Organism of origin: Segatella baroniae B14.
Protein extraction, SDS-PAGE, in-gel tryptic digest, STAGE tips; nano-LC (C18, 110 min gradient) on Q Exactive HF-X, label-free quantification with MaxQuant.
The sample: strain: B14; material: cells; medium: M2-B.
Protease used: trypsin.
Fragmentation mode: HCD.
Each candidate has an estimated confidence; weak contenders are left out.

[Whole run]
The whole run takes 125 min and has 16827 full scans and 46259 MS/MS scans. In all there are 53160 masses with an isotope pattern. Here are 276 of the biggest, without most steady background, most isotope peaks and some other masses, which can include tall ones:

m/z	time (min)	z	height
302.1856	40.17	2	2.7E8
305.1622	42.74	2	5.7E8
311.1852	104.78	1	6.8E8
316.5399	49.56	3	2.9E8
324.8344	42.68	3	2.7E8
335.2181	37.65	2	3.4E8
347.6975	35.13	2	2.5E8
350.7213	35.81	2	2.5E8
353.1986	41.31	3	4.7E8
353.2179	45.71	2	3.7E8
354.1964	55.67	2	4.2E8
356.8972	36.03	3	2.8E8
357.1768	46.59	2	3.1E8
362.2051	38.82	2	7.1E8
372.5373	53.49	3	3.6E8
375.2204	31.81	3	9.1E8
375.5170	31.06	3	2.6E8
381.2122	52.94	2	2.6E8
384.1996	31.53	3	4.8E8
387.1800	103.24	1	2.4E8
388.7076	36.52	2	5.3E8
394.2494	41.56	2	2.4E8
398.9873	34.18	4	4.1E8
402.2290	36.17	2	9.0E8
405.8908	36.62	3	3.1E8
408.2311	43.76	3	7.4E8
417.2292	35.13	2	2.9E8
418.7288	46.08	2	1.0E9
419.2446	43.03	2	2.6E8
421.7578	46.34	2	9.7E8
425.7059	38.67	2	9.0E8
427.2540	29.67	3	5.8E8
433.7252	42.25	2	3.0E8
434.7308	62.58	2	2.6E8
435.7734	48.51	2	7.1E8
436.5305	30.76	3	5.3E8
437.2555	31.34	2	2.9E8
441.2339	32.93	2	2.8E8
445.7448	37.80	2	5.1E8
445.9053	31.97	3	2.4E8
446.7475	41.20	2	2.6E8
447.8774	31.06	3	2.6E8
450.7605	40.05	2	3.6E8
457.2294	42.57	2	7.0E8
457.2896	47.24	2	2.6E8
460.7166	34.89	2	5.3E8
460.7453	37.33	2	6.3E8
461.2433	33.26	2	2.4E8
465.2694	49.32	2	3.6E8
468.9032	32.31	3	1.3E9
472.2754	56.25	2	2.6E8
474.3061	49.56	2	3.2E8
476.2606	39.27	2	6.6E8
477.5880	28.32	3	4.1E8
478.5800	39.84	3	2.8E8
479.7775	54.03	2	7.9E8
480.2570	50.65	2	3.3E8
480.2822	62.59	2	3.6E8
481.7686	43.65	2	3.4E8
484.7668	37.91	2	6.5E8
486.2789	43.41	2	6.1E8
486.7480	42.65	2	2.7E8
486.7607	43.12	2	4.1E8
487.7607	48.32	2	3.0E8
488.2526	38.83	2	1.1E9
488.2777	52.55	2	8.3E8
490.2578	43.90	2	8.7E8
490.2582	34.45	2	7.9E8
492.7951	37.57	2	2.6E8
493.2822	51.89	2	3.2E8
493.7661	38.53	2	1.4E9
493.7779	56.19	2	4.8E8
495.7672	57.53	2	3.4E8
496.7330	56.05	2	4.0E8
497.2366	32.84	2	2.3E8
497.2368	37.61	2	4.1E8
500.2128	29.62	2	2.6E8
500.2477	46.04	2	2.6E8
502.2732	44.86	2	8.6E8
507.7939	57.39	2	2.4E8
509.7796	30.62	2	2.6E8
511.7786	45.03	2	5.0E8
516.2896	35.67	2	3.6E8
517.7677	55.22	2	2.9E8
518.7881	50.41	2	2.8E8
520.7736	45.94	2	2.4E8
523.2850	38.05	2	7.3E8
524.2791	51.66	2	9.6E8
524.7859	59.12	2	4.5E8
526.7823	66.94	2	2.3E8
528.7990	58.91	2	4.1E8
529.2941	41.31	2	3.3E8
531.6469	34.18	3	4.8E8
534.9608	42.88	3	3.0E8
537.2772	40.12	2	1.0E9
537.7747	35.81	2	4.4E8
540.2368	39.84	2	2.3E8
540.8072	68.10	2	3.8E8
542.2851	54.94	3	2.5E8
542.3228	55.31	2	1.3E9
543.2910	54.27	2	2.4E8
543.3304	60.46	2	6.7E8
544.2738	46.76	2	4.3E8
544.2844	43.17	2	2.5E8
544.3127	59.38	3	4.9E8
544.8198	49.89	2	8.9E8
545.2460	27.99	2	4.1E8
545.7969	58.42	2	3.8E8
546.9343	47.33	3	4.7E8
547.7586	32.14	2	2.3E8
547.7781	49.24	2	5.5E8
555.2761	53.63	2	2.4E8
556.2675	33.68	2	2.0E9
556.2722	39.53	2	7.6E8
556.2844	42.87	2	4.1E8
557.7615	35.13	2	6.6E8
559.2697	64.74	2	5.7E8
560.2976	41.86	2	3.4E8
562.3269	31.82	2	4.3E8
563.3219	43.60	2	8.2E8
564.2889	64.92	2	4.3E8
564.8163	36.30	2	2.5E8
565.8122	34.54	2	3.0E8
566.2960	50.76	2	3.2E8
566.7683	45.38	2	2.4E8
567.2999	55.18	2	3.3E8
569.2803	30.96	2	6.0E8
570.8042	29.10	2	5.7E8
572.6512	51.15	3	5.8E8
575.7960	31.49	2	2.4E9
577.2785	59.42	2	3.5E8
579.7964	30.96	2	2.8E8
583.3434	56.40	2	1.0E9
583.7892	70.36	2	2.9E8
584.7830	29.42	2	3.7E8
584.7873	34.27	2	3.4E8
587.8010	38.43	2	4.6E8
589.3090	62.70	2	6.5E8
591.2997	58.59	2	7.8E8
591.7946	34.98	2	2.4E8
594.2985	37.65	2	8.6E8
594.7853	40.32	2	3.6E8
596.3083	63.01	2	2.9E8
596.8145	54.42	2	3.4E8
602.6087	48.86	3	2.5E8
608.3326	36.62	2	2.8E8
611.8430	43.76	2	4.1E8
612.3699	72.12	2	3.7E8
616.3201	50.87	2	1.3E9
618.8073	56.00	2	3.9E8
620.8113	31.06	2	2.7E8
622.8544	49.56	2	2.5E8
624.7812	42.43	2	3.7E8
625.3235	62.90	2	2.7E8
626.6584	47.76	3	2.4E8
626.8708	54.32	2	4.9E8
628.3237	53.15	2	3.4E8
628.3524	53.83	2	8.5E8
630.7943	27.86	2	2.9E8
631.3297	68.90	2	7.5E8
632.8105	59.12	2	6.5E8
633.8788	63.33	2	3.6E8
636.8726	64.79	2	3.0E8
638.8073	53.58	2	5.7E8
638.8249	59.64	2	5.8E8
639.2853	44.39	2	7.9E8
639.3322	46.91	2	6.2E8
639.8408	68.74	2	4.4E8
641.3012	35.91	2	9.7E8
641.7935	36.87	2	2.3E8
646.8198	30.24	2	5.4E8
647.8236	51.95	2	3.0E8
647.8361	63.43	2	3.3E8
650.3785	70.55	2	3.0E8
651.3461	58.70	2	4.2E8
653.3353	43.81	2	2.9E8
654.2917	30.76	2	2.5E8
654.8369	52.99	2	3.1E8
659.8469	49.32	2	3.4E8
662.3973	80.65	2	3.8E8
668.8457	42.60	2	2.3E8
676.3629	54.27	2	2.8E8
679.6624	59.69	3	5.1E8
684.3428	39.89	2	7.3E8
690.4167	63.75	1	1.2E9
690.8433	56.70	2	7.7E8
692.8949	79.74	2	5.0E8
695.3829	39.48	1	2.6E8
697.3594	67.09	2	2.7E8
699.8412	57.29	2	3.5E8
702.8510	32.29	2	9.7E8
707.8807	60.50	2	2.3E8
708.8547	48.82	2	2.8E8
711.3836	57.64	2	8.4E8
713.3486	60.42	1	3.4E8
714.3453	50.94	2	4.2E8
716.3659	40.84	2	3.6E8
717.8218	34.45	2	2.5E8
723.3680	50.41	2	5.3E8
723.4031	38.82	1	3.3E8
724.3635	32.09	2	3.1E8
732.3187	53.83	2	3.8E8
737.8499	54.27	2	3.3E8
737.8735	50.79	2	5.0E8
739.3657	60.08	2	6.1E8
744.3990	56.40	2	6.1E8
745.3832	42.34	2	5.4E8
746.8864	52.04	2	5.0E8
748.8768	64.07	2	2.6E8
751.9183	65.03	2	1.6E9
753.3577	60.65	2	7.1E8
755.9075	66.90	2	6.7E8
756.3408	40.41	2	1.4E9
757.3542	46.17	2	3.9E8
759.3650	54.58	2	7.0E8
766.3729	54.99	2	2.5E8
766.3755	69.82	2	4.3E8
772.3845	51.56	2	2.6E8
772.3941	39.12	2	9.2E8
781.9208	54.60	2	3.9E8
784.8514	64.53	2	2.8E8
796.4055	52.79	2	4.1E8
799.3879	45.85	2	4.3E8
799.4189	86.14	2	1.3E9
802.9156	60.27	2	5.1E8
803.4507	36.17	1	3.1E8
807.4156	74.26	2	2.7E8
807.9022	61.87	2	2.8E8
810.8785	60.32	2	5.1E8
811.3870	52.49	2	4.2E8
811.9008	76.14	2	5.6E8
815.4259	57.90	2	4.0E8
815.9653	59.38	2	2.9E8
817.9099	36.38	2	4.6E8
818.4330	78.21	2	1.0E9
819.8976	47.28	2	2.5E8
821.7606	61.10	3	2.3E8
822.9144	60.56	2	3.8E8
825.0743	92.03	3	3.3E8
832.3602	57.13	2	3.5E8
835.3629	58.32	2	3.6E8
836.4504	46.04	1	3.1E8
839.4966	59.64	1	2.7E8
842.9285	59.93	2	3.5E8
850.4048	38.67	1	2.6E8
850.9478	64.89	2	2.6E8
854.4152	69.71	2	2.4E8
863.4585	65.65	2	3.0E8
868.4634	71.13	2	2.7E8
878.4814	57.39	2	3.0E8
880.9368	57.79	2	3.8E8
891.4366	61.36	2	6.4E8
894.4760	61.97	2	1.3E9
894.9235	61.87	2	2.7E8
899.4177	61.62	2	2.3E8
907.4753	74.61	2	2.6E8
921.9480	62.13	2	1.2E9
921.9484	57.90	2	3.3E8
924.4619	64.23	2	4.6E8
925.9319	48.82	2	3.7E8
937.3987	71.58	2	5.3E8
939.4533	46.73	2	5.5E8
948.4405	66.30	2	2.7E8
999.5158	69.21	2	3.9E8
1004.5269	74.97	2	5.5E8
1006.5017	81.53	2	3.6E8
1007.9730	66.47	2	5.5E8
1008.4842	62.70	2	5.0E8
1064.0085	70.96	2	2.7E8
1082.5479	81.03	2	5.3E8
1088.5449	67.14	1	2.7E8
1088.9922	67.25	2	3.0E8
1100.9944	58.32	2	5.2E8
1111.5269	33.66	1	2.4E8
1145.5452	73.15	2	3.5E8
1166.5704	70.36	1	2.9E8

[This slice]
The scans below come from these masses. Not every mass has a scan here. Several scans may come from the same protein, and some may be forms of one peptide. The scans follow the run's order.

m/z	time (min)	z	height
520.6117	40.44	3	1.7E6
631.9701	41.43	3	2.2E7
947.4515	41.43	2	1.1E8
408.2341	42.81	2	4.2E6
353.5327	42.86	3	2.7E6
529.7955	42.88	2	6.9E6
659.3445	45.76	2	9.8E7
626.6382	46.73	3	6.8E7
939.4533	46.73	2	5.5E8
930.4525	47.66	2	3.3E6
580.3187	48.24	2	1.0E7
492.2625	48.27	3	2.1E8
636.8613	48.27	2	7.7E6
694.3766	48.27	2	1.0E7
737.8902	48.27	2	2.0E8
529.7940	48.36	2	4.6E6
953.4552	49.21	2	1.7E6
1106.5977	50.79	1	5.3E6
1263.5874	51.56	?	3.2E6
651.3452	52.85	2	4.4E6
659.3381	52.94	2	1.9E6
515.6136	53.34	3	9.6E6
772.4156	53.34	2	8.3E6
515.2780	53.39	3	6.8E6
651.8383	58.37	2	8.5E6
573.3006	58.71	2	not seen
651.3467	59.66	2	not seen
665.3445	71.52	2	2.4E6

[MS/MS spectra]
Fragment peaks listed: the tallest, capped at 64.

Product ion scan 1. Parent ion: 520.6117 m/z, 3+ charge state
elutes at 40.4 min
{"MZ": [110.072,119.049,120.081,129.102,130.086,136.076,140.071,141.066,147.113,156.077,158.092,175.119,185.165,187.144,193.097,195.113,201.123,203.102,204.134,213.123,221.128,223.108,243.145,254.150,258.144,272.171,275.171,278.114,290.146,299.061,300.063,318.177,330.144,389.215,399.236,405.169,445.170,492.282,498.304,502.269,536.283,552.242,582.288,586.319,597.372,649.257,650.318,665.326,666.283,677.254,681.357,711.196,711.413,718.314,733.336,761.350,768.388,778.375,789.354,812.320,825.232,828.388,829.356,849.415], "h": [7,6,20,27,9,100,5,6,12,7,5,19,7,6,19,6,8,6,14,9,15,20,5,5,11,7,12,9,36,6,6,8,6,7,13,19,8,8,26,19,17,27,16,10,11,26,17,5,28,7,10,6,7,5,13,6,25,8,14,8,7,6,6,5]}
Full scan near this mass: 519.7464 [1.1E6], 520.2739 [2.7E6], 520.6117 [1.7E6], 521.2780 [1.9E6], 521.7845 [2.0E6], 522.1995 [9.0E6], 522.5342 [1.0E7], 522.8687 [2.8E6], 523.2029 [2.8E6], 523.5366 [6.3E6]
Assignments: y1 +K (147.113) | y2 +G (204.134) | y3 +A (275.171) | y6 +DM[Oxidation]L (650.318) | y7 +Q (778.375) | y8 +A (849.415) | b2 +NK (243.145) | b4 +GV (399.236) | b5 +V (498.304) | b6 +V (597.372) | b7 +N (711.413) | y1-H2O (129.102) | y1-NH3 (130.086) | y3-NH3 (258.144) | y6-CH4SO (586.319) | y7-NH3 (761.350) | a3 (272.171)
Likeliest peptide: NKGVVVNAQDM[Oxidation]LAGK
Assignment confidence: 0.99
Apparently also in the isolation window: GTISVTYNGK (2+), giving y3 (318.177) | y5 (582.288) | y6 (681.357) | y7 (768.388)

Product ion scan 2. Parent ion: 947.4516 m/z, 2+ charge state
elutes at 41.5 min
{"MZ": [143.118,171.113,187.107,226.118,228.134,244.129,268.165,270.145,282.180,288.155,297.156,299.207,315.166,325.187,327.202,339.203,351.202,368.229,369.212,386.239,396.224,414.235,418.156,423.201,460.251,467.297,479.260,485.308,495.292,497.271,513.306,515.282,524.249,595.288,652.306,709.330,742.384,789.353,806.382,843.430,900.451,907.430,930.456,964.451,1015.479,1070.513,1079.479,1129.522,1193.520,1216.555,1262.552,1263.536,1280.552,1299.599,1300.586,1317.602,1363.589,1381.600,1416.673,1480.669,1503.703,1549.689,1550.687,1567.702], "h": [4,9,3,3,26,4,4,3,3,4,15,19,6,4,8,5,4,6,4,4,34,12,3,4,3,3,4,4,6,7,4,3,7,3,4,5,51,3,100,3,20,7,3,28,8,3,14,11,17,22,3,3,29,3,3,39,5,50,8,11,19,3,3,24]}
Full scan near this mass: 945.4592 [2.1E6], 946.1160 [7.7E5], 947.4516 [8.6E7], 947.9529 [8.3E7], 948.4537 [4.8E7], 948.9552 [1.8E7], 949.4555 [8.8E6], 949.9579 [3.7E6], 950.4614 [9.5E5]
Assignments: y3 +TM[Oxidation]R (423.201) | y4 +T (524.249) | y5 +A (595.288) | y6 +G (652.306) | y7 +G (709.330) | y8 +P (806.382) | y9 +T (907.430) | y10 +G (964.451) | y11 +D (1079.479) | y12 +N (1193.520) | y13 +S (1280.552) | y14 +T (1381.600) | y15 +V (1480.669) | y16 +S (1567.702) | b2 +VA (171.113) | b3 +G (228.134) | b4 +V (327.202) | b5 +S (414.235) | b6 +V (513.306) | b10 (930.456) | y4-CH4SO (460.251) | y8-CH4SO (742.384) | y8-NH3 (789.353) | y9-CH4SO (843.430) | y10-CH4SO (900.451) | y11-CH4SO (1015.479) | y12-CH4SO (1129.522) | y13-CH4SO (1216.555) | y13-H2O (1262.552) | y13-NH3 (1263.536) | y14-CH4SO (1317.602) | y14-H2O (1363.589) | y15-CH4SO (1416.673) | y16-CH4SO (1503.703) | y16-H2O (1549.689) | y16-NH3 (1550.687) | b5-H2O (396.224) | b6-H2O (495.292) | b12-H2O (1070.513) | a2 (143.118) | a4 (299.207) | a5 (386.239) | a6 (485.308) | internal VS (187.107) | internal GVS-H2O (226.118) | internal GVS (244.129) | internal SVT-H2O (270.145) | internal SVT (288.155) | internal AGVS (315.166) | internal TSND (418.156)
Likeliest peptide: VAGVSVTSNDGTPGGATTM[Oxidation]R
Assignment confidence: 0.99

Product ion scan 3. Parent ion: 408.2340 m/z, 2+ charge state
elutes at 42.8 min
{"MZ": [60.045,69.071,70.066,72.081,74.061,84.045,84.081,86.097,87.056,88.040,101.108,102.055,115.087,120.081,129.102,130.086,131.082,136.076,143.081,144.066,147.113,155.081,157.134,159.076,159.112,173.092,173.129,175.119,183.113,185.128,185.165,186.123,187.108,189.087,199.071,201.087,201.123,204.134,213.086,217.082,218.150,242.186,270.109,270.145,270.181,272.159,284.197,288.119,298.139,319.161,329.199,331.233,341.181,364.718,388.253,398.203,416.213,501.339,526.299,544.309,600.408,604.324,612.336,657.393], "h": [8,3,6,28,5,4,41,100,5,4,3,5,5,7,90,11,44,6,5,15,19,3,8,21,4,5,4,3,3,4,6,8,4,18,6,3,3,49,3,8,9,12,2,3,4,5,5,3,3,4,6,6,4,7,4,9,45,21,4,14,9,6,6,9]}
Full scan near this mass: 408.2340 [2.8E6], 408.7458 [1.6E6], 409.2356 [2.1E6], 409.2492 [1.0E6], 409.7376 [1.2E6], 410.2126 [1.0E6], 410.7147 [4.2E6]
Assignments: y1 +K (147.113) | y2 +G (204.134) | y3 +D (319.161) | y4 +P (416.213) | y5 +K (544.309) | y6 +L (657.393) | y6++ (329.199) | y7++ +A (364.718) | b2 +SA (159.076) | b3 +L (272.159) | b6 +KPD (612.336) | y1-H2O (129.102) | y1-NH3 (130.086) | y2-H2O (186.123) | y2-NH3 (187.108) | y4-H2O (398.203) | y5-H2O (526.299) | a1 (60.045) | a2 (131.082) | internal AL-CO (157.134) | internal AL (185.128) | internal PD (213.086) | internal LK (242.186) | internal PDG (270.109) | internal KPD (341.181) | Imm-P (70.066) | Imm-K-NH3 (84.081) | Imm-L/I (86.097) | Imm-D (88.040) | Imm-K (101.108)
Likeliest peptide: SALKPDGK
Assignment confidence: 0.99

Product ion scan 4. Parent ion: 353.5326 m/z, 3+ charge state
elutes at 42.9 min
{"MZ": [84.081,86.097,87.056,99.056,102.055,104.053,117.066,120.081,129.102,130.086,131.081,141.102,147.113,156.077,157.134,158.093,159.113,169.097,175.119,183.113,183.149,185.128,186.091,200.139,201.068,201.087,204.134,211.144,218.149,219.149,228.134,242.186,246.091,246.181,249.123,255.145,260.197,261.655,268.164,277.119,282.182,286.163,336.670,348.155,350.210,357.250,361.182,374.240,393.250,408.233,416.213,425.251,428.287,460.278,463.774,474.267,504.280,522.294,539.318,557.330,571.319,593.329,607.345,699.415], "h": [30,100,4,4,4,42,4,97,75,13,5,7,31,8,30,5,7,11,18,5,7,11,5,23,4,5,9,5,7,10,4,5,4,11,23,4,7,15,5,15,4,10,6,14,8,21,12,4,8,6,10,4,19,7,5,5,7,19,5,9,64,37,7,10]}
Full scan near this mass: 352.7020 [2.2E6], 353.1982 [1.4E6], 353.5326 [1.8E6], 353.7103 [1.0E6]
Assignments: y1 +R (175.119) | y3 +AD (361.182) | y4 +L (474.267) | y5 +P (571.319) | y5++ (286.163) | y6 +K (699.415) | y6++ (350.210) | y8++ +NI (463.774) | b2 +MN (246.091) | y1-NH3 (158.093) | internal PLA (282.182) | Imm-K-NH3 (84.081) | Imm-L/I (86.097) | Imm-N (87.056) | Imm-M (104.053)
Likeliest peptide: MNIKPLADR picked at isotope +1
Assignment confidence: 0.90

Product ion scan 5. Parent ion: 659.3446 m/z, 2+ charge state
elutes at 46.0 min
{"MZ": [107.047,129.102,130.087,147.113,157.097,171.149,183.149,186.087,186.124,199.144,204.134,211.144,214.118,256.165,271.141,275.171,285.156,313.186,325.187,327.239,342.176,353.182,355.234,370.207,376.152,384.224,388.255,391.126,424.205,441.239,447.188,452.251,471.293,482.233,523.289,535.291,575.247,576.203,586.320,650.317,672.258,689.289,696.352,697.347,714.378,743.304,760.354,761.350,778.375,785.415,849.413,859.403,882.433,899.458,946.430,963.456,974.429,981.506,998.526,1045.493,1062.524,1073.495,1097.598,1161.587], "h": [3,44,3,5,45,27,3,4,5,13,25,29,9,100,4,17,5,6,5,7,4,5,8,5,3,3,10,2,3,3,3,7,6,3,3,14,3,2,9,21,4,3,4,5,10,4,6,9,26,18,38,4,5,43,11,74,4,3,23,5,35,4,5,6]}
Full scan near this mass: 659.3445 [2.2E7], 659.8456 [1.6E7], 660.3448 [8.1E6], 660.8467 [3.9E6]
Compared with scan 1, this peptide measures about 242.14 Da lighter. The peaks in common include that scan's y1, y2, y3, y6, y7 and y8. Moved by the same mass: that scan's b4 to 157.097 (b2 here), b5 to 256.165 (b3 here), b6 to 355.234 (b4 here).
Assignments: y1 +K (147.113) | y2 +G (204.134) | y3 +A (275.171) | y4 +L (388.255) | y5 +M[Oxidation] (535.291) | y6 +D (650.317) | y7 +Q (778.375) | y8 +A (849.413) | y9 +N (963.456) | y9++ (482.233) | y10 +V (1062.524) | y11 +V (1161.587) | b2 +GV (157.097) | b3 +V (256.165) | b4 +V (355.234) | y1-NH3 (130.087) | y2-H2O (186.124) | y5-CH4SO (471.293) | y6-CH4SO (586.320) | y7-CH4SO (714.378) | y7-NH3 (761.350) | y8-CH4SO (785.415) | y9-CH4SO (899.458) | y9-NH3 (946.430) | y10-CH4SO (998.526) | y10-NH3 (1045.493) | y11-CH4SO (1097.598) | b5-NH3 (452.251) | b6-NH3 (523.289) | a2 (129.102) | a4 (327.239) | internal VV-CO (171.149) | internal NA (186.087) | internal VV (199.144) | internal VN (214.118) | internal VNA (285.156) | internal VVN (313.186) | internal DM[Oxidation]L (376.152) | internal VVNA (384.224) | internal QDM[Oxidation] (391.126) | internal DM[Oxidation]LA (447.188)
Likeliest peptide: GVVVNAQDM[Oxidation]LAGK
Assignment confidence: 0.99

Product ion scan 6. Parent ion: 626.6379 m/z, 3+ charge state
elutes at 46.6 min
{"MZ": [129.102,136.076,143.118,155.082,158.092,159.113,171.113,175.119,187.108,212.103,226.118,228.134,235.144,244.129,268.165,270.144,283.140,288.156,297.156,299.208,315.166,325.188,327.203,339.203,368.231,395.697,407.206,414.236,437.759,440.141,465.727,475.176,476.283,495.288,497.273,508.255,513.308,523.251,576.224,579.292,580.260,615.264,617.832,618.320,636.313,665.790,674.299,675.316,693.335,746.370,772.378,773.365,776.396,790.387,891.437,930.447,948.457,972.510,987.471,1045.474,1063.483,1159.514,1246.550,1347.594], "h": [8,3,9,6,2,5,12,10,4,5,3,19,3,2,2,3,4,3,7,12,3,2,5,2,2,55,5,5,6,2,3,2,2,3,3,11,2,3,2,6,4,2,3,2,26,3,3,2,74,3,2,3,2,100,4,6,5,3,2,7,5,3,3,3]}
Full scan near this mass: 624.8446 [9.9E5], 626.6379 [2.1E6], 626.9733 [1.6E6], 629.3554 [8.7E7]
Relative to scan 2, this peptide measures about 16.00 Da lighter. Shared peaks include that scan's b2, b3, b4, b5, b6 and b10. Moved by the same mass: scan 2's y3 to 407.206, y4 to 508.255, y5 to 579.292, y6 to 636.313, y7 to 693.335.
Assignments: y1 +R (175.119) | y3 +TM (407.206) | y4 +T (508.255) | y5 +A (579.292) | y6 +G (636.313) | y7 +G (693.335) | y8 +P (790.387) | y8++ (395.697) | y9 +T (891.437) | y10 +G (948.457) | y11 +D (1063.483) | b2 +VA (171.113) | b3 +G (228.134) | b4 +V (327.203) | b5 +S (414.236) | b6 +V (513.308) | b10 (930.447) | b11 +G (987.471) | y1-NH3 (158.092) | y8-H2O (772.378) | y8-NH3 (773.365) | y10-H2O++ (465.727) | y11-H2O (1045.474) | y12-H2O (1159.514) | y12-H2O++ (580.260) | y13-H2O (1246.550) | y14-H2O (1347.594) | y14-H2O++ (674.299) | b6-H2O (495.288) | a2 (143.118) | a4 (299.208) | internal PG (155.082) | internal VS-CO (159.113) | internal VS (187.108) | internal PGG (212.103) | internal GVS-H2O (226.118) | internal GVS (244.129) | internal SVT-H2O (270.144) | internal PGGA (283.140) | internal SVT (288.156) | internal AGVS (315.166)
Likeliest peptide: VAGVSVTSNDGTPGGATTMR
Assignment confidence: 0.99

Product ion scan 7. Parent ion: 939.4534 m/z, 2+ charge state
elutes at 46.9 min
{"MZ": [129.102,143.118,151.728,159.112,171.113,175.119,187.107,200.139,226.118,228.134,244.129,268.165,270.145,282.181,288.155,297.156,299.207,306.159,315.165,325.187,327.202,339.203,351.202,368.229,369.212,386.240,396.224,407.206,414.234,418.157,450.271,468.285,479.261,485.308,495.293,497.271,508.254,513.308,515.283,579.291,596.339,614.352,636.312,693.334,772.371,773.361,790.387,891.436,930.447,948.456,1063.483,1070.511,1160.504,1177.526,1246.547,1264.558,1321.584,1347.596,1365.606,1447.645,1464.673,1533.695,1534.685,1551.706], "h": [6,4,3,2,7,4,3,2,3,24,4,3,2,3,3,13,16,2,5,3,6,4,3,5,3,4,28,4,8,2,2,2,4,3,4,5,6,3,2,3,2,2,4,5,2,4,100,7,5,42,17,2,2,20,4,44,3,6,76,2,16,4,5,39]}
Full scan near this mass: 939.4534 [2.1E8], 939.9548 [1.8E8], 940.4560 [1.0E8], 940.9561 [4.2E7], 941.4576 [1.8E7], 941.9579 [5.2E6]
The same neutral mass as scan 6, at another charge and at about the same time. The peaks in common include scan 6's y4, y5, y6, y7, y8, y9, y10 and y11.
Assignments: y1 +R (175.119) | y2 +M (306.159) | y3 +T (407.206) | y4 +T (508.254) | y5 +A (579.291) | y6 +G (636.312) | y7 +G (693.334) | y8 +P (790.387) | y9 +T (891.436) | y10 +G (948.456) | y11 +D (1063.483) | y12 +N (1177.526) | y13 +S (1264.558) | y14 +T (1365.606) | y15 +V (1464.673) | y16 +S (1551.706) | b2 +VA (171.113) | b3 +G (228.134) | b4 +V (327.202) | b5 +S (414.234) | b6 +V (513.308) | b7 +T (614.352) | b10 +SND (930.447) | y8-H2O (772.371) | y8-NH3 (773.361) | y12-NH3 (1160.504) | y13-H2O (1246.547) | y14-H2O (1347.596) | y15-NH3 (1447.645) | y16-H2O (1533.695) | y16-NH3 (1534.685) | b5-H2O (396.224) | b6-H2O (495.293) | b7-H2O (596.339) | b12-H2O (1070.511) | a2 (143.118) | a3 (200.139) | a4 (299.207) | a5 (386.240) | a6 (485.308) | internal VS-CO (159.112) | internal VS (187.107) | internal GVS-H2O (226.118) | internal GVS (244.129) | internal SVT-H2O (270.145) | internal SVT (288.155) | internal AGVS (315.165) | internal TSND (418.157)
Likeliest peptide: VAGVSVTSNDGTPGGATTMR
Assignment confidence: 0.99

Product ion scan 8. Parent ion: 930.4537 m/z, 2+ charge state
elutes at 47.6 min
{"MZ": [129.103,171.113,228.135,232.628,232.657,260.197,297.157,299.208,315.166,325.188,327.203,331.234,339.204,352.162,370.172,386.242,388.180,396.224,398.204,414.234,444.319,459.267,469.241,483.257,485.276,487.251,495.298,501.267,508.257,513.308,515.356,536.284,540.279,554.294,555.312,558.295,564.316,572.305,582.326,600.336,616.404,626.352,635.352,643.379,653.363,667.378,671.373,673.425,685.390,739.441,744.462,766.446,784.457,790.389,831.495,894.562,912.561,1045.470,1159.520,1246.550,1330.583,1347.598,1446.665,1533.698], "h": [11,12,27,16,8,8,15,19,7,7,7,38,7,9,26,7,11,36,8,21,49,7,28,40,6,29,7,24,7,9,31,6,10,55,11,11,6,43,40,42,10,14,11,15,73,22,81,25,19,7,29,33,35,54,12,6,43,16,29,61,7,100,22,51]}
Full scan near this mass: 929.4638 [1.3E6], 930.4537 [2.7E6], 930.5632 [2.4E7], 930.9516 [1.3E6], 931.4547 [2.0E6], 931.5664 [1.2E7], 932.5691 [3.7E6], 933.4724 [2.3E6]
Assignments: y4 (508.257) | y8 (790.389) | y11 +DGT[Dehydrated] (1045.470) | y12 +N (1159.520) | y13 +S (1246.550) | y14 +T (1347.598) | y15 +V (1446.665) | y16 +S (1533.698) | b2 +VA (171.113) | b3 +G (228.135) | b4 +V (327.203) | b5 +S (414.234) | b6 +V (513.308) | y14-NH3 (1330.583) | b5-H2O (396.224) | b6-H2O (495.298) | a4 (299.208) | a5 (386.242) | internal AGVS (315.166)
Likeliest peptide: VAGVSVTSNDGT[Dehydrated]PGGATTMR
Assignment confidence: 0.50
Also possible: VAGVSVTSND[Dehydrated]GTPGGATTMR, 0.40
The fragments leave the site open.

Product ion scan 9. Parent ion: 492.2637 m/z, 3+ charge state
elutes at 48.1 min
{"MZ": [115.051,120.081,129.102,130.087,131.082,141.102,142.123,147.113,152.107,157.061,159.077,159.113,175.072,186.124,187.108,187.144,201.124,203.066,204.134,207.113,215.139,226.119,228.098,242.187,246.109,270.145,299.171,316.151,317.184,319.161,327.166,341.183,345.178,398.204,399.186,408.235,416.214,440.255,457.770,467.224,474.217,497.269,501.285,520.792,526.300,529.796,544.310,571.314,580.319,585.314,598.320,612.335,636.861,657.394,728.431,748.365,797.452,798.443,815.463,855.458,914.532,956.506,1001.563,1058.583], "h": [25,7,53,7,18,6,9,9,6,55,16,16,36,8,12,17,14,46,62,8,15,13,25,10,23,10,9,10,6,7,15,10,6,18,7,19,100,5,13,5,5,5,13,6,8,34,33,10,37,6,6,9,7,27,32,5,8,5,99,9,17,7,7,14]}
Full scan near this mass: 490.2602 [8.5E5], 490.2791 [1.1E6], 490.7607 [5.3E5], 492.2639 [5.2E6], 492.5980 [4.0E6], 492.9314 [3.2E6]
Against scan 3, the neutral mass is about 659.32 Da heavier. Shared peaks include scan 3's y1, y2, y3, y4, y5 and y6.
Assignments: y1 +K (147.113) | y2 +G (204.134) | y3 +D (319.161) | y4 +P (416.214) | y5 +K (544.310) | y6 +L (657.394) | y7 +A (728.431) | y8 +S (815.463) | y8++ (408.235) | y9 +V (914.532) | y9++ (457.770) | y10 +S (1001.563) | y10++ (501.285) | y11 +G (1058.583) | y11++ (529.796) | y12++ +T (580.319) | y13++ +L (636.861) | b2 +SD (203.066) | b3 +L (316.151) | b5 +TG (474.217) | y1-H2O (129.102) | y1-NH3 (130.087) | y2-H2O (186.124) | y2-NH3 (187.108) | y4-H2O (398.204) | y5-H2O (526.300) | y8-H2O (797.452) | y8-NH3 (798.443) | y11-H2O++ (520.792) | y12-H2O++ (571.314) | b4-H2O (399.186) | a2 (175.072) | internal TG-CO (131.082) | internal TG (159.077) | internal LT-CO (187.144) | internal LT (215.139) | internal TGS-H2O (228.098) | internal LK (242.187) | internal TGS (246.109) | internal KPD (341.183) | internal TGSV (345.178)
Likeliest peptide: SDLTGSVSALKPDGK
Assignment confidence: 0.99

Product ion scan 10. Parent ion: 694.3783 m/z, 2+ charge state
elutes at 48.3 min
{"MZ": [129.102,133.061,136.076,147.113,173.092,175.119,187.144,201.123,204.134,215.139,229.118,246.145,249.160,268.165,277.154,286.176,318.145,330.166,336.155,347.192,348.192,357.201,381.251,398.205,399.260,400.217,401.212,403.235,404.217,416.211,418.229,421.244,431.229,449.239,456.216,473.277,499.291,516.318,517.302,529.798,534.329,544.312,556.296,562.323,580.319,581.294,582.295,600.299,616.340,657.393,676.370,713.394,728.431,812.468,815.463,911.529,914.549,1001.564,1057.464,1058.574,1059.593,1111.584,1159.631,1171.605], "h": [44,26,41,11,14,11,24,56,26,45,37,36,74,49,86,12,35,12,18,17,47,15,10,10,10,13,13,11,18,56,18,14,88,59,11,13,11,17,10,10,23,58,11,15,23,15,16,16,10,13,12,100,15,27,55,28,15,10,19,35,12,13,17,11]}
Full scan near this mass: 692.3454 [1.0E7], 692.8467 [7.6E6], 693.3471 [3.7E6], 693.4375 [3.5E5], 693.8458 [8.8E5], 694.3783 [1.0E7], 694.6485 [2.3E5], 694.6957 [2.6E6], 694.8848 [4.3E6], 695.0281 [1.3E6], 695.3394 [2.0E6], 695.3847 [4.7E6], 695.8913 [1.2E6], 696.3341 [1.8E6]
Compared with scan 9, the neutral mass is about 87.03 Da lighter. The two peak together, so the shorter may have broken off the longer in the ion source. Shared peaks include that scan's y4, y5, y6, y7, y8, y10, y11++ and y12++. Shifted by that mass: scan 9's b3 to 229.118 (b2 here).
Assignments: y1 +K (147.113) | y2 +G (204.134) | y4 +PD (416.211) | y5 +K (544.312) | y6 +L (657.393) | y7 +A (728.431) | y8 +S (815.463) | y10 +SV (1001.564) | y11++ +G (529.798) | y12 +T (1159.631) | y12++ (580.319) | b2 +DL (229.118) | b3 +T (330.166) | y1-H2O (129.102) | y4-H2O (398.205) | a2 (201.123)
Likeliest peptide: DLTGSVSALKPDGK
Assignment confidence: 0.99

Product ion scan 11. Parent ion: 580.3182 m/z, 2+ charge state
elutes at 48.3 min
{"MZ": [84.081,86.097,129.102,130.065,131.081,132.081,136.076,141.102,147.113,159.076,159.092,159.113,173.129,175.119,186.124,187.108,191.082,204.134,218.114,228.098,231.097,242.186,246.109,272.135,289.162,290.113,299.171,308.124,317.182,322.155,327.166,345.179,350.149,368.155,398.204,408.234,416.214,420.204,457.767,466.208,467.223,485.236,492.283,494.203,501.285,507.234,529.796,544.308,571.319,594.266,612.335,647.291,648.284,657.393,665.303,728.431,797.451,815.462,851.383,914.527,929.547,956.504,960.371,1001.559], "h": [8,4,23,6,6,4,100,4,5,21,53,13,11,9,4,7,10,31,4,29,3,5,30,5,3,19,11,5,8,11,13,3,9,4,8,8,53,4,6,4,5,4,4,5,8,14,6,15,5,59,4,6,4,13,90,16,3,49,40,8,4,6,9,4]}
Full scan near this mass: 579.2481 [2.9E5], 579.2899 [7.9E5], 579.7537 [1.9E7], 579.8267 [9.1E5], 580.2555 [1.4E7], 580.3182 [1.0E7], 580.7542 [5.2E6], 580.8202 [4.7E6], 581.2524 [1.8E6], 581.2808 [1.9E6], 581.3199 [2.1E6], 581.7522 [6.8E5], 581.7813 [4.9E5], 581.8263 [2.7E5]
Relative to scan 10, this peptide measures about 228.12 Da lighter. The two peak together, so the shorter may have broken off the longer in the ion source. The peaks in common include that scan's y2, y4, y5, y6, y7, y8, y10 and y11++.
Assignments: y1 +K (147.113) | y2 +G (204.134) | y4 +PD (416.214) | y5 +K (544.308) | y6 +L (657.393) | y7 +A (728.431) | y8 +S (815.462) | y8++ (408.234) | y9 +V (914.527) | y9++ (457.767) | y10 +S (1001.559) | y10++ (501.285) | y11++ +G (529.796) | b2 +TG (159.076) | b3 +S (246.109) | b4 +V (345.179) | b10 (956.504) | y1-H2O (129.102) | y2-H2O (186.124) | y2-NH3 (187.108) | y4-H2O (398.204) | y8-H2O (797.451) | y10-H2O++ (492.283) | b3-H2O (228.098) | b4-H2O (327.166) | b6-H2O (485.236) | a2 (131.081) | a3 (218.114) | a4 (317.182) | precursor-H2O++ (571.319) | Imm-K-NH3 (84.081) | Imm-L/I (86.097)
Likeliest peptide: TGSVSALKPDGK
Assignment confidence: 0.99

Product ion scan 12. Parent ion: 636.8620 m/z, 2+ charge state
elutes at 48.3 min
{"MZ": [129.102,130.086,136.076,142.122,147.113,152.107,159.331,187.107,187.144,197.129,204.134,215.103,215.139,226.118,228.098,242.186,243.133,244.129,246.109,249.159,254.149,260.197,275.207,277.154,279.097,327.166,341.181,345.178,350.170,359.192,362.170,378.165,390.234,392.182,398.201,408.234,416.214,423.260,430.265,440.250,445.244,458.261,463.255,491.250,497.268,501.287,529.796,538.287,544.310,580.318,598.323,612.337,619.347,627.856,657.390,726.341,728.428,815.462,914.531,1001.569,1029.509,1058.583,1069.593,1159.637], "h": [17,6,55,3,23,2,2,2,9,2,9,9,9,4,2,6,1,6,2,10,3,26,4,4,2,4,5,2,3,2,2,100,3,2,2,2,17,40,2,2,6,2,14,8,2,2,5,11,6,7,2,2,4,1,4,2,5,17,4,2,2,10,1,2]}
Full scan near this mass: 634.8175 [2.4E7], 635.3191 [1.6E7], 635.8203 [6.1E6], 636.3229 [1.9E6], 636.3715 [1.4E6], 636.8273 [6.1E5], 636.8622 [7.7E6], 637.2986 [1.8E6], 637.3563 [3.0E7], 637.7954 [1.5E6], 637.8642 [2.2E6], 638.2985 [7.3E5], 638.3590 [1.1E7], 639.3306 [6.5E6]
Compared with scan 11, this peptide measures about 113.09 Da heavier. The two peak together, so the shorter may have broken off the longer in the ion source. The peaks in common include scan 11's y6, y7, y8, y8++, y9, y10, y10++ and y11++. Moved by the same mass: scan 11's b3 to 359.192 (b4 here), b4 to 458.261 (b5 here), b10 to 1069.593 (b11 here).
Assignments: y1 +K (147.113) | y2 +G (204.134) | y4 +PD (416.214) | y5 +K (544.310) | y6 +L (657.390) | y7 +A (728.428) | y8 +S (815.462) | y8++ (408.234) | y9 +V (914.531) | y10 +S (1001.569) | y10++ (501.287) | y11 +G (1058.583) | y11++ (529.796) | y12 +T (1159.637) | y12++ (580.318) | b2 +LT (215.139) | b4 +GS (359.192) | b5 +V (458.261) | b11 (1069.593) | y1-H2O (129.102) | y1-NH3 (130.086) | y2-NH3 (187.107) | y4-H2O (398.201) | b2-H2O (197.129) | b3-H2O (254.149) | b4-H2O (341.181) | b5-H2O (440.250) | b7-H2O (598.323) | a2 (187.144) | a5 (430.265) | precursor-H2O++ (627.856) | internal GSV-H2O (226.118) | internal TGS-H2O (228.098) | internal GSV (244.129) | internal TGS (246.109) | internal TGSV (345.178)
Likeliest peptide: LTGSVSALKPDGK
Assignment confidence: 0.99

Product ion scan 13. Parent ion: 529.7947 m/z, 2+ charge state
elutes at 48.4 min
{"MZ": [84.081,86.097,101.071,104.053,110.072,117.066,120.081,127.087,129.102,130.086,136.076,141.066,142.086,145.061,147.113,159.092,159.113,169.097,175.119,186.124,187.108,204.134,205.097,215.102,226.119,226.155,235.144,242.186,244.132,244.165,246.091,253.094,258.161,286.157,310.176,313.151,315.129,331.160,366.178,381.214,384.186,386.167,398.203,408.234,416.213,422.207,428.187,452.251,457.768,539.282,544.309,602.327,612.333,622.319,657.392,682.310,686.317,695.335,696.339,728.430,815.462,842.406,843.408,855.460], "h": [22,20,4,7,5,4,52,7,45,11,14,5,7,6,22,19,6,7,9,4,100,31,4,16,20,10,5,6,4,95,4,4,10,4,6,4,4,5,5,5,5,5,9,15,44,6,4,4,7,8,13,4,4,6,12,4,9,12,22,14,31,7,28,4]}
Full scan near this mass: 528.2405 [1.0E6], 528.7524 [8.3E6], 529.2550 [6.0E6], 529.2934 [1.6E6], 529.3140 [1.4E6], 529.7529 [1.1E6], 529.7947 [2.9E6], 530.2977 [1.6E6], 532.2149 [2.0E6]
Compared with scan 11, this peptide measures about 101.05 Da lighter. The peaks in common include scan 11's y2, y4, y5, y6, y7, y8, y8++ and y9++. Moved by the same mass: scan 11's b3 to 145.061 (b2 here), b4 to 244.132 (b3 here), b10 to 855.460 (b9 here).
Assignments: y1 +K (147.113) | y2 +G (204.134) | y4 +PD (416.213) | y5 +K (544.309) | y6 +L (657.392) | y7 +A (728.430) | y8 +S (815.462) | y8++ (408.234) | y9++ +V (457.768) | b2 +GS (145.061) | b3 +V (244.132) | b4 +S (331.160) | b9 (855.460) | y1-H2O (129.102) | y1-NH3 (130.086) | y2-H2O (186.124) | y2-NH3 (187.108) | y4-H2O (398.203) | b3-H2O (226.119) | b4-H2O (313.151) | b5-H2O (384.186) | a2 (117.066) | internal KP (226.155) | internal LK (242.186) | Imm-K-NH3 (84.081) | Imm-L/I (86.097)
Likeliest peptide: GSVSALKPDGK
Assignment confidence: 0.99

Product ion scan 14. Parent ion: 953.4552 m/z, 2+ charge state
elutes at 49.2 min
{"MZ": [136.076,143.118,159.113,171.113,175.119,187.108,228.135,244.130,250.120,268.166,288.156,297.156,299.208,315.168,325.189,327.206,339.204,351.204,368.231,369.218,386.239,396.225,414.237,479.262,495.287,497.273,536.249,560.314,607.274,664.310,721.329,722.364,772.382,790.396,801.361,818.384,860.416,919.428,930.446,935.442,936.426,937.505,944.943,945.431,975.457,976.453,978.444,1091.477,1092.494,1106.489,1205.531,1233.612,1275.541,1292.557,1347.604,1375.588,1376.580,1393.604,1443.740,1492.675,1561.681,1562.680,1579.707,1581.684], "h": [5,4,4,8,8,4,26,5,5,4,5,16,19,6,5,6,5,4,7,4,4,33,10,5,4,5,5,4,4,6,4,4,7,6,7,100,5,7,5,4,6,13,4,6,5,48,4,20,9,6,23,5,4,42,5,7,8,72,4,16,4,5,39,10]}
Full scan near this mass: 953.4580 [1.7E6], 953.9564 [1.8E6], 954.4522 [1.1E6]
Assignments: y1 +R (175.119) | y4 +T[Formyl]TM (536.249) | y6 +GA (664.310) | y7 +G (721.329) | y8 +P (818.384) | y9 +T (919.428) | y10 +G (976.453) | y11 +D (1091.477) | y12 +N (1205.531) | y13 +S (1292.557) | y14 +T (1393.604) | y15 +V (1492.675) | y16 +S (1579.707) | b2 +VA (171.113) | b3 +G (228.135) | b4 +V (327.206) | b5 +S (414.237) | b10 (930.446) | y8-NH3 (801.361) | y13-NH3 (1275.541) | y14-H2O (1375.588) | y14-NH3 (1376.580) | y16-H2O (1561.681) | y16-NH3 (1562.680) | b5-H2O (396.225) | b6-H2O (495.287) | a2 (143.118) | a4 (299.208) | a5 (386.239) | precursor-NH3++ (944.943) | internal VS-CO (159.113) | internal VS (187.108) | internal GVS (244.130) | internal SVT (288.156) | internal AGVS (315.168)
Likeliest peptide: VAGVSVTSNDGTPGGAT[Formyl]TMR
Assignment confidence: 0.45
Also possible: VAGVSVTSNDGTPGGATT[Formyl]MR, 0.45
The fragments leave the site open.

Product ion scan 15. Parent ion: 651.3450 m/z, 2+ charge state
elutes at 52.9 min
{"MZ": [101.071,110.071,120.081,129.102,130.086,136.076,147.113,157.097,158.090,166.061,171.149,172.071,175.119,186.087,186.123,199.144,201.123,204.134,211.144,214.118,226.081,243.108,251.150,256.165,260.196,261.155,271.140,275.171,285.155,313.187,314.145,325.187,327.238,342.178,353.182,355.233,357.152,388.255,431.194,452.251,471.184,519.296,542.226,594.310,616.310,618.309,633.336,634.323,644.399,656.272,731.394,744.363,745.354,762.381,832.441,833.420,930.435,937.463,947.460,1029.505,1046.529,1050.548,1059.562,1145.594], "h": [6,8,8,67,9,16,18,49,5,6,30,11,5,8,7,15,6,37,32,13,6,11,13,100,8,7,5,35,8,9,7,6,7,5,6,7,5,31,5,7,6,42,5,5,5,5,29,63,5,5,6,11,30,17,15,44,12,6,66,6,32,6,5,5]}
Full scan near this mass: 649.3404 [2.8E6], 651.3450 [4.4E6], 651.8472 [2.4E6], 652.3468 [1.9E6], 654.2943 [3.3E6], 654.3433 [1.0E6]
Compared with scan 5, the neutral mass is about 16.00 Da lighter. Shared peaks include that scan's b2, b3, b4, y1, y2, y3 and y4. Moved by the same mass: that scan's y5 to 519.296, y6 to 634.323, y7 to 762.381, y8 to 833.420, y9 to 947.460.
Assignments: y1 +K (147.113) | y2 +G (204.134) | y3 +A (275.171) | y4 +L (388.255) | y5 +M (519.296) | y6 +D (634.323) | y7 +Q (762.381) | y8 +A (833.420) | y9 +N (947.460) | y10 +V (1046.529) | y11 +V (1145.594) | b2 +GV (157.097) | b3 +V (256.165) | b4 +V (355.233) | y1-NH3 (130.086) | y2-H2O (186.123) | y6-H2O (616.310) | y7-H2O (744.363) | y7-NH3 (745.354) | y9-NH3 (930.435) | y10-NH3 (1029.505) | b5-NH3 (452.251) | a2 (129.102) | a4 (327.238) | internal NA-CO (158.090) | internal VV-CO (171.149) | internal NA (186.087) | internal VV (199.144) | internal VN (214.118) | internal VNA (285.155) | internal VVN (313.187) | internal NAQ (314.145) | internal DMLA (431.194) | Imm-Q (101.071)
Likeliest peptide: GVVVNAQDMLAGK
Assignment confidence: 0.99
Apparently also in the isolation window: NGANITLEDINK (2+), giving b2 (172.071) | b3 (243.108) | y2 (261.155) | b4 (357.152) | y5 (618.309) | y6 (731.394) | y7 (832.441) | y9 (1059.562)

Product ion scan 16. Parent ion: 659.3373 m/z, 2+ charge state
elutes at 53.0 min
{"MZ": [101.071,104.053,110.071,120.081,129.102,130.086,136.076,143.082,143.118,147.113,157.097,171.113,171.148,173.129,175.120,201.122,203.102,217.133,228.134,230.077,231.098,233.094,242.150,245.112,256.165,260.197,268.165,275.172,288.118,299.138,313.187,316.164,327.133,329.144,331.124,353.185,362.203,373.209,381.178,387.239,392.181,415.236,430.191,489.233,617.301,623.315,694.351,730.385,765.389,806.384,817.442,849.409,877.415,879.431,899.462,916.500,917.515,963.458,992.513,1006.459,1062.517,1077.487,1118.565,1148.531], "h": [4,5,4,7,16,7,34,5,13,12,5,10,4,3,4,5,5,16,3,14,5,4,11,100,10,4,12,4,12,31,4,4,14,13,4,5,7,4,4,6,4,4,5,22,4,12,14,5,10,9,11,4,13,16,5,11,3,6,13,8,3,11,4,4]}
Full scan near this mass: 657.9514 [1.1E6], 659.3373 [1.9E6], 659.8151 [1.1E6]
The same precursor as scan 5, but 7 min later. Shared peaks include scan 5's b2, b3, y1, y3, y8, y9 and y10.
Assignments: y1 +K (147.113) | y3 +AG (275.172) | y8 (849.409) | y9 +N (963.458) | y10 +V (1062.517) | b2 +GV (157.097) | b3 +V (256.165) | y1-NH3 (130.086) | y7-NH3++ (381.178) | y9-CH4SO (899.462) | b8-H2O (765.389) | a2 (129.102) | Imm-Q (101.071) | Imm-M (104.053)
Likeliest peptide: GVVVNAQDM[Oxidation]LAGK
Assignment confidence: 0.60

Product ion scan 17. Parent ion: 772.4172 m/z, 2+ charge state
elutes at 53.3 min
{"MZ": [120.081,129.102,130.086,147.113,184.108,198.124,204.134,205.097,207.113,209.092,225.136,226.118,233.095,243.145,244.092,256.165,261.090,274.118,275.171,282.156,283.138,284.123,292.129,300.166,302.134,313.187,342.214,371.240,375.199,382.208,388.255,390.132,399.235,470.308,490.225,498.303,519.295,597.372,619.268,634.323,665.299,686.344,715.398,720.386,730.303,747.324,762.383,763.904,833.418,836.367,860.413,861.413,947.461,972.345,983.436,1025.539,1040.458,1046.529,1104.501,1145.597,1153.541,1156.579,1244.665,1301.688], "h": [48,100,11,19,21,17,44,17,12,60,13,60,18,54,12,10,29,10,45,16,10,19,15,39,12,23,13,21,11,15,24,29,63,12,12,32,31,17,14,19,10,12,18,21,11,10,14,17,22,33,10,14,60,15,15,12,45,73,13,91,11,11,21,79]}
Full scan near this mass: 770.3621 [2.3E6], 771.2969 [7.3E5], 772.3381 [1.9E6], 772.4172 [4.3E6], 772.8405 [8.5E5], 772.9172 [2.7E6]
Compared with scan 1, the neutral mass is about 15.99 Da lighter. The peaks in common include that scan's b2, b4, b5, b6, y1, y2 and y3. Shifted by that mass: scan 1's y6 to 634.323, y7 to 762.383, y8 to 833.418.
Assignments: y1 +K (147.113) | y2 +G (204.134) | y3 +A (275.171) | y4 +L (388.255) | y5 +M (519.295) | y6 +D (634.323) | y7 +Q (762.383) | y8 +A (833.418) | y9 +N (947.461) | y10 +V (1046.529) | y11 +V (1145.597) | y12 +V (1244.665) | y13 +G (1301.688) | y14++ +K (715.398) | b2 +NK (243.145) | b3 +G (300.166) | b4 +V (399.235) | b5 +V (498.303) | b6 +V (597.372) | b10 (1025.539) | b11 +M (1156.579) | y1-H2O (129.102) | y1-NH3 (130.086) | b2-H2O (225.136) | b2-NH3 (226.118) | b3-H2O (282.156) | b3-NH3 (283.138) | b4-NH3 (382.208) | a4 (371.240) | a5 (470.308) | precursor-NH3++ (763.904) | internal QD (244.092) | internal GVV (256.165) | internal VVN (313.187)
Likeliest peptide: NKGVVVNAQDMLAGK
Assignment confidence: 0.99

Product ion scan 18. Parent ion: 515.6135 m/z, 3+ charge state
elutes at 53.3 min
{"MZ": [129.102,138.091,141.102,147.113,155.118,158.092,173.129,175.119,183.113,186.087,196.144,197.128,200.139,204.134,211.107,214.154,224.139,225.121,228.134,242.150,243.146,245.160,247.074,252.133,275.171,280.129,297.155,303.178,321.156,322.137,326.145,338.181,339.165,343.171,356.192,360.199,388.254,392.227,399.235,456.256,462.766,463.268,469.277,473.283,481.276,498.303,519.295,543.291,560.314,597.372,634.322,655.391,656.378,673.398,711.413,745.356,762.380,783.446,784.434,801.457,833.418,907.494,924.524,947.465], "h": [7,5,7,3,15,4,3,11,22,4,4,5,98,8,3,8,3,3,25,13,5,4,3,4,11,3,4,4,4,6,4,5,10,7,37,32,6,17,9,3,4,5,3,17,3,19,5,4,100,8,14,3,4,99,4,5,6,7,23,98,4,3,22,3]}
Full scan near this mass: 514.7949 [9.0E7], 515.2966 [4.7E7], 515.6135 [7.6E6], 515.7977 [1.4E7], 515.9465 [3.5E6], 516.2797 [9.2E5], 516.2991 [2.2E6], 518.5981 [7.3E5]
Assignments: y1 +K (147.113) | y2 +G (204.134) | y3 +A (275.171) | y3++ (138.091) | y4 +L (388.254) | y5 +M (519.295) | y6 +D (634.322) | y7 +Q (762.380) | y8 +A (833.418) | y9 +N (947.465) | b2 +NK (243.146) | b4 +GV (399.235) | b5 +V (498.303) | b6 +V (597.372) | b7 +N (711.413) | y1-H2O (129.102) | y7-NH3 (745.356) | b5-NH3 (481.276)
Likeliest peptide: NKGVVVNAQDMLAGK picked at isotope +1
Assignment confidence: 0.90

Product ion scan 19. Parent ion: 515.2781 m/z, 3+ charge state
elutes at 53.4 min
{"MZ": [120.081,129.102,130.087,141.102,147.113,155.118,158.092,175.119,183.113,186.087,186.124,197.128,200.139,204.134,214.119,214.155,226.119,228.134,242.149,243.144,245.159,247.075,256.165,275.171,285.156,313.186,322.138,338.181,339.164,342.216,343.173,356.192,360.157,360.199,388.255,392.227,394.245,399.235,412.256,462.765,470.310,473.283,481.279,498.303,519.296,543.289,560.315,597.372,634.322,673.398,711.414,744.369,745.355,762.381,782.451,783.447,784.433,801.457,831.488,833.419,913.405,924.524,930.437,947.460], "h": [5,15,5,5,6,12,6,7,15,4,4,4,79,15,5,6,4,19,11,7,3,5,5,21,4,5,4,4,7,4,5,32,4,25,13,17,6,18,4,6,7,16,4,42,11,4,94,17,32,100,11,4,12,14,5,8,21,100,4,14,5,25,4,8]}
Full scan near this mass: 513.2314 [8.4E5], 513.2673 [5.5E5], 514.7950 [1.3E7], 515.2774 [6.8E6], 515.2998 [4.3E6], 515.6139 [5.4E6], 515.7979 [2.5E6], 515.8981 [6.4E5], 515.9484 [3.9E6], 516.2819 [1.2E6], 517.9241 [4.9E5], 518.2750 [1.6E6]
The same neutral mass as scan 17, in a different charge state and at about the same time. The peaks in common include scan 17's y2, y3, y4, y5, y6, y7, y8 and y9.
Assignments: y1 +K (147.113) | y2 +G (204.134) | y3 +A (275.171) | y4 +L (388.255) | y5 +M (519.296) | y6 +D (634.322) | y7 +Q (762.381) | y8 +A (833.419) | y9 +N (947.460) | b2 +NK (243.144) | b4 +GV (399.235) | b5 +V (498.303) | b6 +V (597.372) | b7 +N (711.414) | b8 +A (782.451) | y1-H2O (129.102) | y1-NH3 (130.087) | y2-H2O (186.124) | y7-H2O (744.369) | y7-NH3 (745.355) | y9-NH3 (930.437) | b2-NH3 (226.119) | b5-NH3 (481.279) | a5 (470.310) | internal LAG (242.149) | internal GVV (256.165) | internal VNA (285.156) | internal VVN (313.186) | internal DML (360.157) | internal VVVN (412.256)
Likeliest peptide: NKGVVVNAQDMLAGK
Assignment confidence: 0.99
Apparently also in the isolation window: NLQISLGQR (2+), giving y1 (175.119) | b2 (228.134) | b3 (356.192) | y3 (360.199) | y4 (473.283) | y5 (560.315) | y6 (673.398) | y7 (801.457)

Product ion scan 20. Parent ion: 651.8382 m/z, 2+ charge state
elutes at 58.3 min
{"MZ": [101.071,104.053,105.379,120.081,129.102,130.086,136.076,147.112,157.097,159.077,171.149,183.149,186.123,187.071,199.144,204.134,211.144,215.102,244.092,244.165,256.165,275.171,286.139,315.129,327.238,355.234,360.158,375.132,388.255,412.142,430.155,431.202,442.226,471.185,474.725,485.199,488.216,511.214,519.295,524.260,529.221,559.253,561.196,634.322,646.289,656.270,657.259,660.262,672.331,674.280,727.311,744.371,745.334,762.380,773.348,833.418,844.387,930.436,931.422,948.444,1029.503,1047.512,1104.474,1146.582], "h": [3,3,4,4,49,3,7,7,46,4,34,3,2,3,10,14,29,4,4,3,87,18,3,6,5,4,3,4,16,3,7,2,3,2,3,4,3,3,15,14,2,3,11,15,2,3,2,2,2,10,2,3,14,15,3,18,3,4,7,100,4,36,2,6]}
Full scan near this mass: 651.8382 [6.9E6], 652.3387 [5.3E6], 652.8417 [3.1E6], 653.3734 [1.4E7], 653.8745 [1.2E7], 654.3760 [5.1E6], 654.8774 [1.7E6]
Relative to scan 15, the neutral mass is about 0.99 Da heavier. The peaks in common include that scan's y1, y2, y3, y4, y5, y6, y7 and y8. Shifted by that mass: scan 15's y9 to 948.444, y10 to 1047.512, y11 to 1146.582.
Assignments: y1 +K (147.112) | y2 +G (204.134) | y3 +A (275.171) | y4 +L (388.255) | y5 +M (519.295) | y6 +D (634.322) | y7 +Q (762.380) | y8 +A (833.418) | y9 +N[Deamidated] (948.444) | y9++ (474.725) | y10 +V (1047.512) | y10++ (524.260) | y11 +V (1146.582) | b2 +GV (157.097) | b3 +V (256.165) | b4 +V (355.234) | y1-NH3 (130.086) | y2-H2O (186.123) | y7-H2O (744.371) | y9-H2O (930.436) | y9-NH3 (931.422) | y10-H2O (1029.503) | a2 (129.102) | a4 (327.238) | internal N[Deamidated]A-CO (159.077) | internal VV-CO (171.149) | internal N[Deamidated]A (187.071) | internal VV (199.144) | internal VN[Deamidated] (215.102) | internal QD (244.092) | internal VN[Deamidated]A (286.139) | internal N[Deamidated]AQ (315.129) | internal DML (360.158) | internal QDM (375.132) | internal N[Deamidated]AQD (430.155) | internal QDML (488.216) | Imm-Q (101.071) | Imm-M (104.053)
Likeliest peptide: GVVVN[Deamidated]AQDMLAGK
Assignment confidence: 0.99

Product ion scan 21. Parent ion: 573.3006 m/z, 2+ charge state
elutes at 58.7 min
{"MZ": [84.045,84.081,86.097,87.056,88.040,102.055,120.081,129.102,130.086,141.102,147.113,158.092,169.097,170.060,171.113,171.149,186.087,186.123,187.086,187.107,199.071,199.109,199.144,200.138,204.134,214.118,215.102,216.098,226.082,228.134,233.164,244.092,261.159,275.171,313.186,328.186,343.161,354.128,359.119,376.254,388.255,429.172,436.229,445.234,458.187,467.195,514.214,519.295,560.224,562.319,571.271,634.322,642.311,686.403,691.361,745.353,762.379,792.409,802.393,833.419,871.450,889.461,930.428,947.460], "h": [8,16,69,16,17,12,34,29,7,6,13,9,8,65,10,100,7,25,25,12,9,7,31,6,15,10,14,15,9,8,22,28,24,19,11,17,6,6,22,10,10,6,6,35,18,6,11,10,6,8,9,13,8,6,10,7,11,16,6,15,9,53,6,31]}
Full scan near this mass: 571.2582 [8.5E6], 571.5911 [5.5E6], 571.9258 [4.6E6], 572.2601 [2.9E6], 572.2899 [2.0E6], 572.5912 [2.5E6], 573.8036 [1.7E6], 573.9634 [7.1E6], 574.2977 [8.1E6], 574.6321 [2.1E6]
Against scan 15, this peptide measures about 156.09 Da lighter. Shared peaks include that scan's y2, y3, y4, y5, y6, y7, y8 and y9. Moved by the same mass: that scan's b4 to 199.144 (b2 here).
Assignments: y1 +K (147.113) | y2 +G (204.134) | y3 +A (275.171) | y4 +L (388.255) | y5 +M (519.295) | y6 +D (634.322) | y7 +Q (762.379) | y8 +A (833.419) | y9 +N (947.460) | b2 +VV (199.144) | b3 +N (313.186) | y1-H2O (129.102) | y1-NH3 (130.086) | y2-H2O (186.123) | y2-NH3 (187.107) | y7-NH3 (745.353) | y9-NH3 (930.428) | a2 (171.149) | internal NAQD (429.172) | Imm-Q-NH3 (84.045) | Imm-K-NH3 (84.081) | Imm-L/I (86.097) | Imm-N (87.056) | Imm-D (88.040)
Likeliest peptide: VVNAQDMLAGK
Assignment confidence: 0.99

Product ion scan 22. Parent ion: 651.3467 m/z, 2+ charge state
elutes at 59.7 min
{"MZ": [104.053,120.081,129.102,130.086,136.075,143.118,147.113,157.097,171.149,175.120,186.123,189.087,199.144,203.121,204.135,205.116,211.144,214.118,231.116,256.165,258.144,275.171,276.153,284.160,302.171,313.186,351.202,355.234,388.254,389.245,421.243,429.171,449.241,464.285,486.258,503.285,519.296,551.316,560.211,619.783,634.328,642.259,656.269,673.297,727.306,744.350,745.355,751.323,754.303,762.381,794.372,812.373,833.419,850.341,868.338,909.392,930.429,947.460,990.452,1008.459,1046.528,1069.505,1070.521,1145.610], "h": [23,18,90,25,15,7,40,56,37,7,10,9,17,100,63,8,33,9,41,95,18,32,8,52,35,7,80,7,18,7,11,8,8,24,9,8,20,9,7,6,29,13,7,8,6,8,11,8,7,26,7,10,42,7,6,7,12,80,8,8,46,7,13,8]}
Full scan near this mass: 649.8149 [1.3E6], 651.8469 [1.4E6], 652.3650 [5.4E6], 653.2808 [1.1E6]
The same precursor as scan 15, but 7 min later. Recurring here: scan 15's y3, y4, y5, y6, y7, y8, y9 and y10.
Assignments: y1 +K (147.113) | y2 +G (204.135) | y3 +A (275.171) | y4 +L (388.254) | y5 +M (519.296) | y6 +D (634.328) | y7 +Q (762.381) | y8 +A (833.419) | y9 +N (947.460) | y10 +V (1046.528) | b2 +GV (157.097) | b3 +V (256.165) | b4 +V (355.234) | y1-NH3 (130.086) | y2-H2O (186.123) | y3-NH3 (258.144) | y7-NH3 (745.355) | y9-NH3 (930.429) | a2 (129.102) | internal VV-CO (171.149) | internal VV (199.144) | internal VN (214.118) | internal VVN (313.186) | internal NAQD (429.171) | Imm-M (104.053)
Likeliest peptide: GVVVNAQDMLAGK
Assignment confidence: 0.99

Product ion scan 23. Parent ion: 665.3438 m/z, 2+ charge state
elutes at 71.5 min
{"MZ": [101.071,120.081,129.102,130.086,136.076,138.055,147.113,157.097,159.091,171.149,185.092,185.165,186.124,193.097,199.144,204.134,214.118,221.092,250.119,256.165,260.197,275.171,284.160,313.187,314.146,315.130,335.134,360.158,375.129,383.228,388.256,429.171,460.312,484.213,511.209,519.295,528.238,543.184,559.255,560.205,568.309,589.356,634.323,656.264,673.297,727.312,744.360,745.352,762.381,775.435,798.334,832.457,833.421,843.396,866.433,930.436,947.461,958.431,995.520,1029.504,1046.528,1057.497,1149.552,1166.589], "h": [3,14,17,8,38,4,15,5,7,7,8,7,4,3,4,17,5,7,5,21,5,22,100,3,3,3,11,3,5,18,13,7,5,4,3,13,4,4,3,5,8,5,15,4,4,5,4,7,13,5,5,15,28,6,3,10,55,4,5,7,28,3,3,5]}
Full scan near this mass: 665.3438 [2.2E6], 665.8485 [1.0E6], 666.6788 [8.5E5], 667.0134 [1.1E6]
Relative to scan 22, this peptide measures about 27.99 Da heavier. The peaks in common include scan 22's y3, y4, y5, y6, y7, y8, y9 and y10. Moved by the same mass: scan 22's b2 to 185.092, b3 to 284.160, b4 to 383.228.
Assignments: y1 +K (147.113) | y2 +G (204.134) | y3 +A (275.171) | y4 +L (388.256) | y5 +M (519.295) | y6 +D (634.323) | y7 +Q (762.381) | y8 +A (833.421) | y9 +N (947.461) | y10 +V (1046.528) | b2 +[Formyl]-GV (185.092) | b3 +V (284.160) | b4 +V (383.228) | b6 +NA (568.309) | y1-H2O (129.102) | y1-NH3 (130.086) | y2-H2O (186.124) | y7-NH3 (745.352) | y9-NH3 (930.436) | y10-NH3 (1029.504) | a2 (157.097) | a3 (256.165) | internal VV-CO (171.149) | internal VV (199.144) | internal VN (214.118) | internal VVN (313.187) | internal NAQ (314.146) | internal AQD (315.130) | internal DML (360.158) | internal NAQD (429.171) | Imm-Q (101.071)
Likeliest peptide: [Formyl]-GVVVNAQDMLAGK
Assignment confidence: 0.90

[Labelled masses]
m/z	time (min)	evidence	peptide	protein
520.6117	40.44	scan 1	NKGVVVNAQDM[Oxidation]LAGK	Outer membrane protein (D8DXY3)
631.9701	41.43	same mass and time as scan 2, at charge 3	VAGVSVTSNDGTPGGATTM[Oxidation]R	Outer membrane protein (D8DXY3)
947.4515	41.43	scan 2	VAGVSVTSNDGTPGGATTM[Oxidation]R	Outer membrane protein (D8DXY3)
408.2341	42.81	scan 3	SALKPDGK	Outer membrane protein (D8DXY3)
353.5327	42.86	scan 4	MNIKPLADR picked at isotope +1	groS
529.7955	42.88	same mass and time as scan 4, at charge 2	MNIKPLADR picked at isotope +1	groS
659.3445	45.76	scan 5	GVVVNAQDM[Oxidation]LAGK	Outer membrane protein (D8DXY3)
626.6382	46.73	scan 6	VAGVSVTSNDGTPGGATTMR	Outer membrane protein (D8DXY3)
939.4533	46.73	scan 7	VAGVSVTSNDGTPGGATTMR	Outer membrane protein (D8DXY3)
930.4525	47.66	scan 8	VAGVSVTSNDGT[Dehydrated]PGGATTMR (site uncertain)	Outer membrane protein (D8DXY3)
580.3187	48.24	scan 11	TGSVSALKPDGK	Outer membrane protein (D8DXY3)
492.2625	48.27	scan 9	SDLTGSVSALKPDGK	Outer membrane protein (D8DXY3)
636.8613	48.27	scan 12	LTGSVSALKPDGK	Outer membrane protein (D8DXY3)
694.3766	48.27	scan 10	DLTGSVSALKPDGK	Outer membrane protein (D8DXY3)
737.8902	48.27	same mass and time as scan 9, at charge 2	SDLTGSVSALKPDGK	Outer membrane protein (D8DXY3)
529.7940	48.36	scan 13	GSVSALKPDGK	Outer membrane protein (D8DXY3)
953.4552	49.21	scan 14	VAGVSVTSNDGTPGGAT[Formyl]TMR (site uncertain)	Outer membrane protein (D8DXY3)
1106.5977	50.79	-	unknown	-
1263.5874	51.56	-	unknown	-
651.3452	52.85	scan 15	GVVVNAQDMLAGK	Outer membrane protein (D8DXY3)
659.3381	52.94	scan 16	GVVVNAQDM[Oxidation]LAGK (uncertain)	Outer membrane protein (D8DXY3), if the peptide is right
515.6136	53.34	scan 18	NKGVVVNAQDMLAGK picked at isotope +1	Outer membrane protein (D8DXY3)
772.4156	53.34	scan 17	NKGVVVNAQDMLAGK	Outer membrane protein (D8DXY3)
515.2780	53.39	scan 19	NKGVVVNAQDMLAGK	Outer membrane protein (D8DXY3)
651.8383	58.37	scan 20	GVVVN[Deamidated]AQDMLAGK	Outer membrane protein (D8DXY3)
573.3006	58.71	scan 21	VVNAQDMLAGK	Outer membrane protein (D8DXY3)
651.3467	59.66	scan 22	GVVVNAQDMLAGK	Outer membrane protein (D8DXY3)
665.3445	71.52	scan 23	[Formyl]-GVVVNAQDMLAGK	Outer membrane protein (D8DXY3)

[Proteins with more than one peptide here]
- Scans 1, 2, 3, 5, 6, 7, 8, 9, 10, 11, 12, 13, 14, 15, 17, 18, 19, 20, 21, 22 and 23: 10 peptides of Outer membrane protein (PBR_0332, D8DXY3, Segatella baroniae). These scans cover residues 118-167 of its 1030 residues. Scan 16 may belong here too.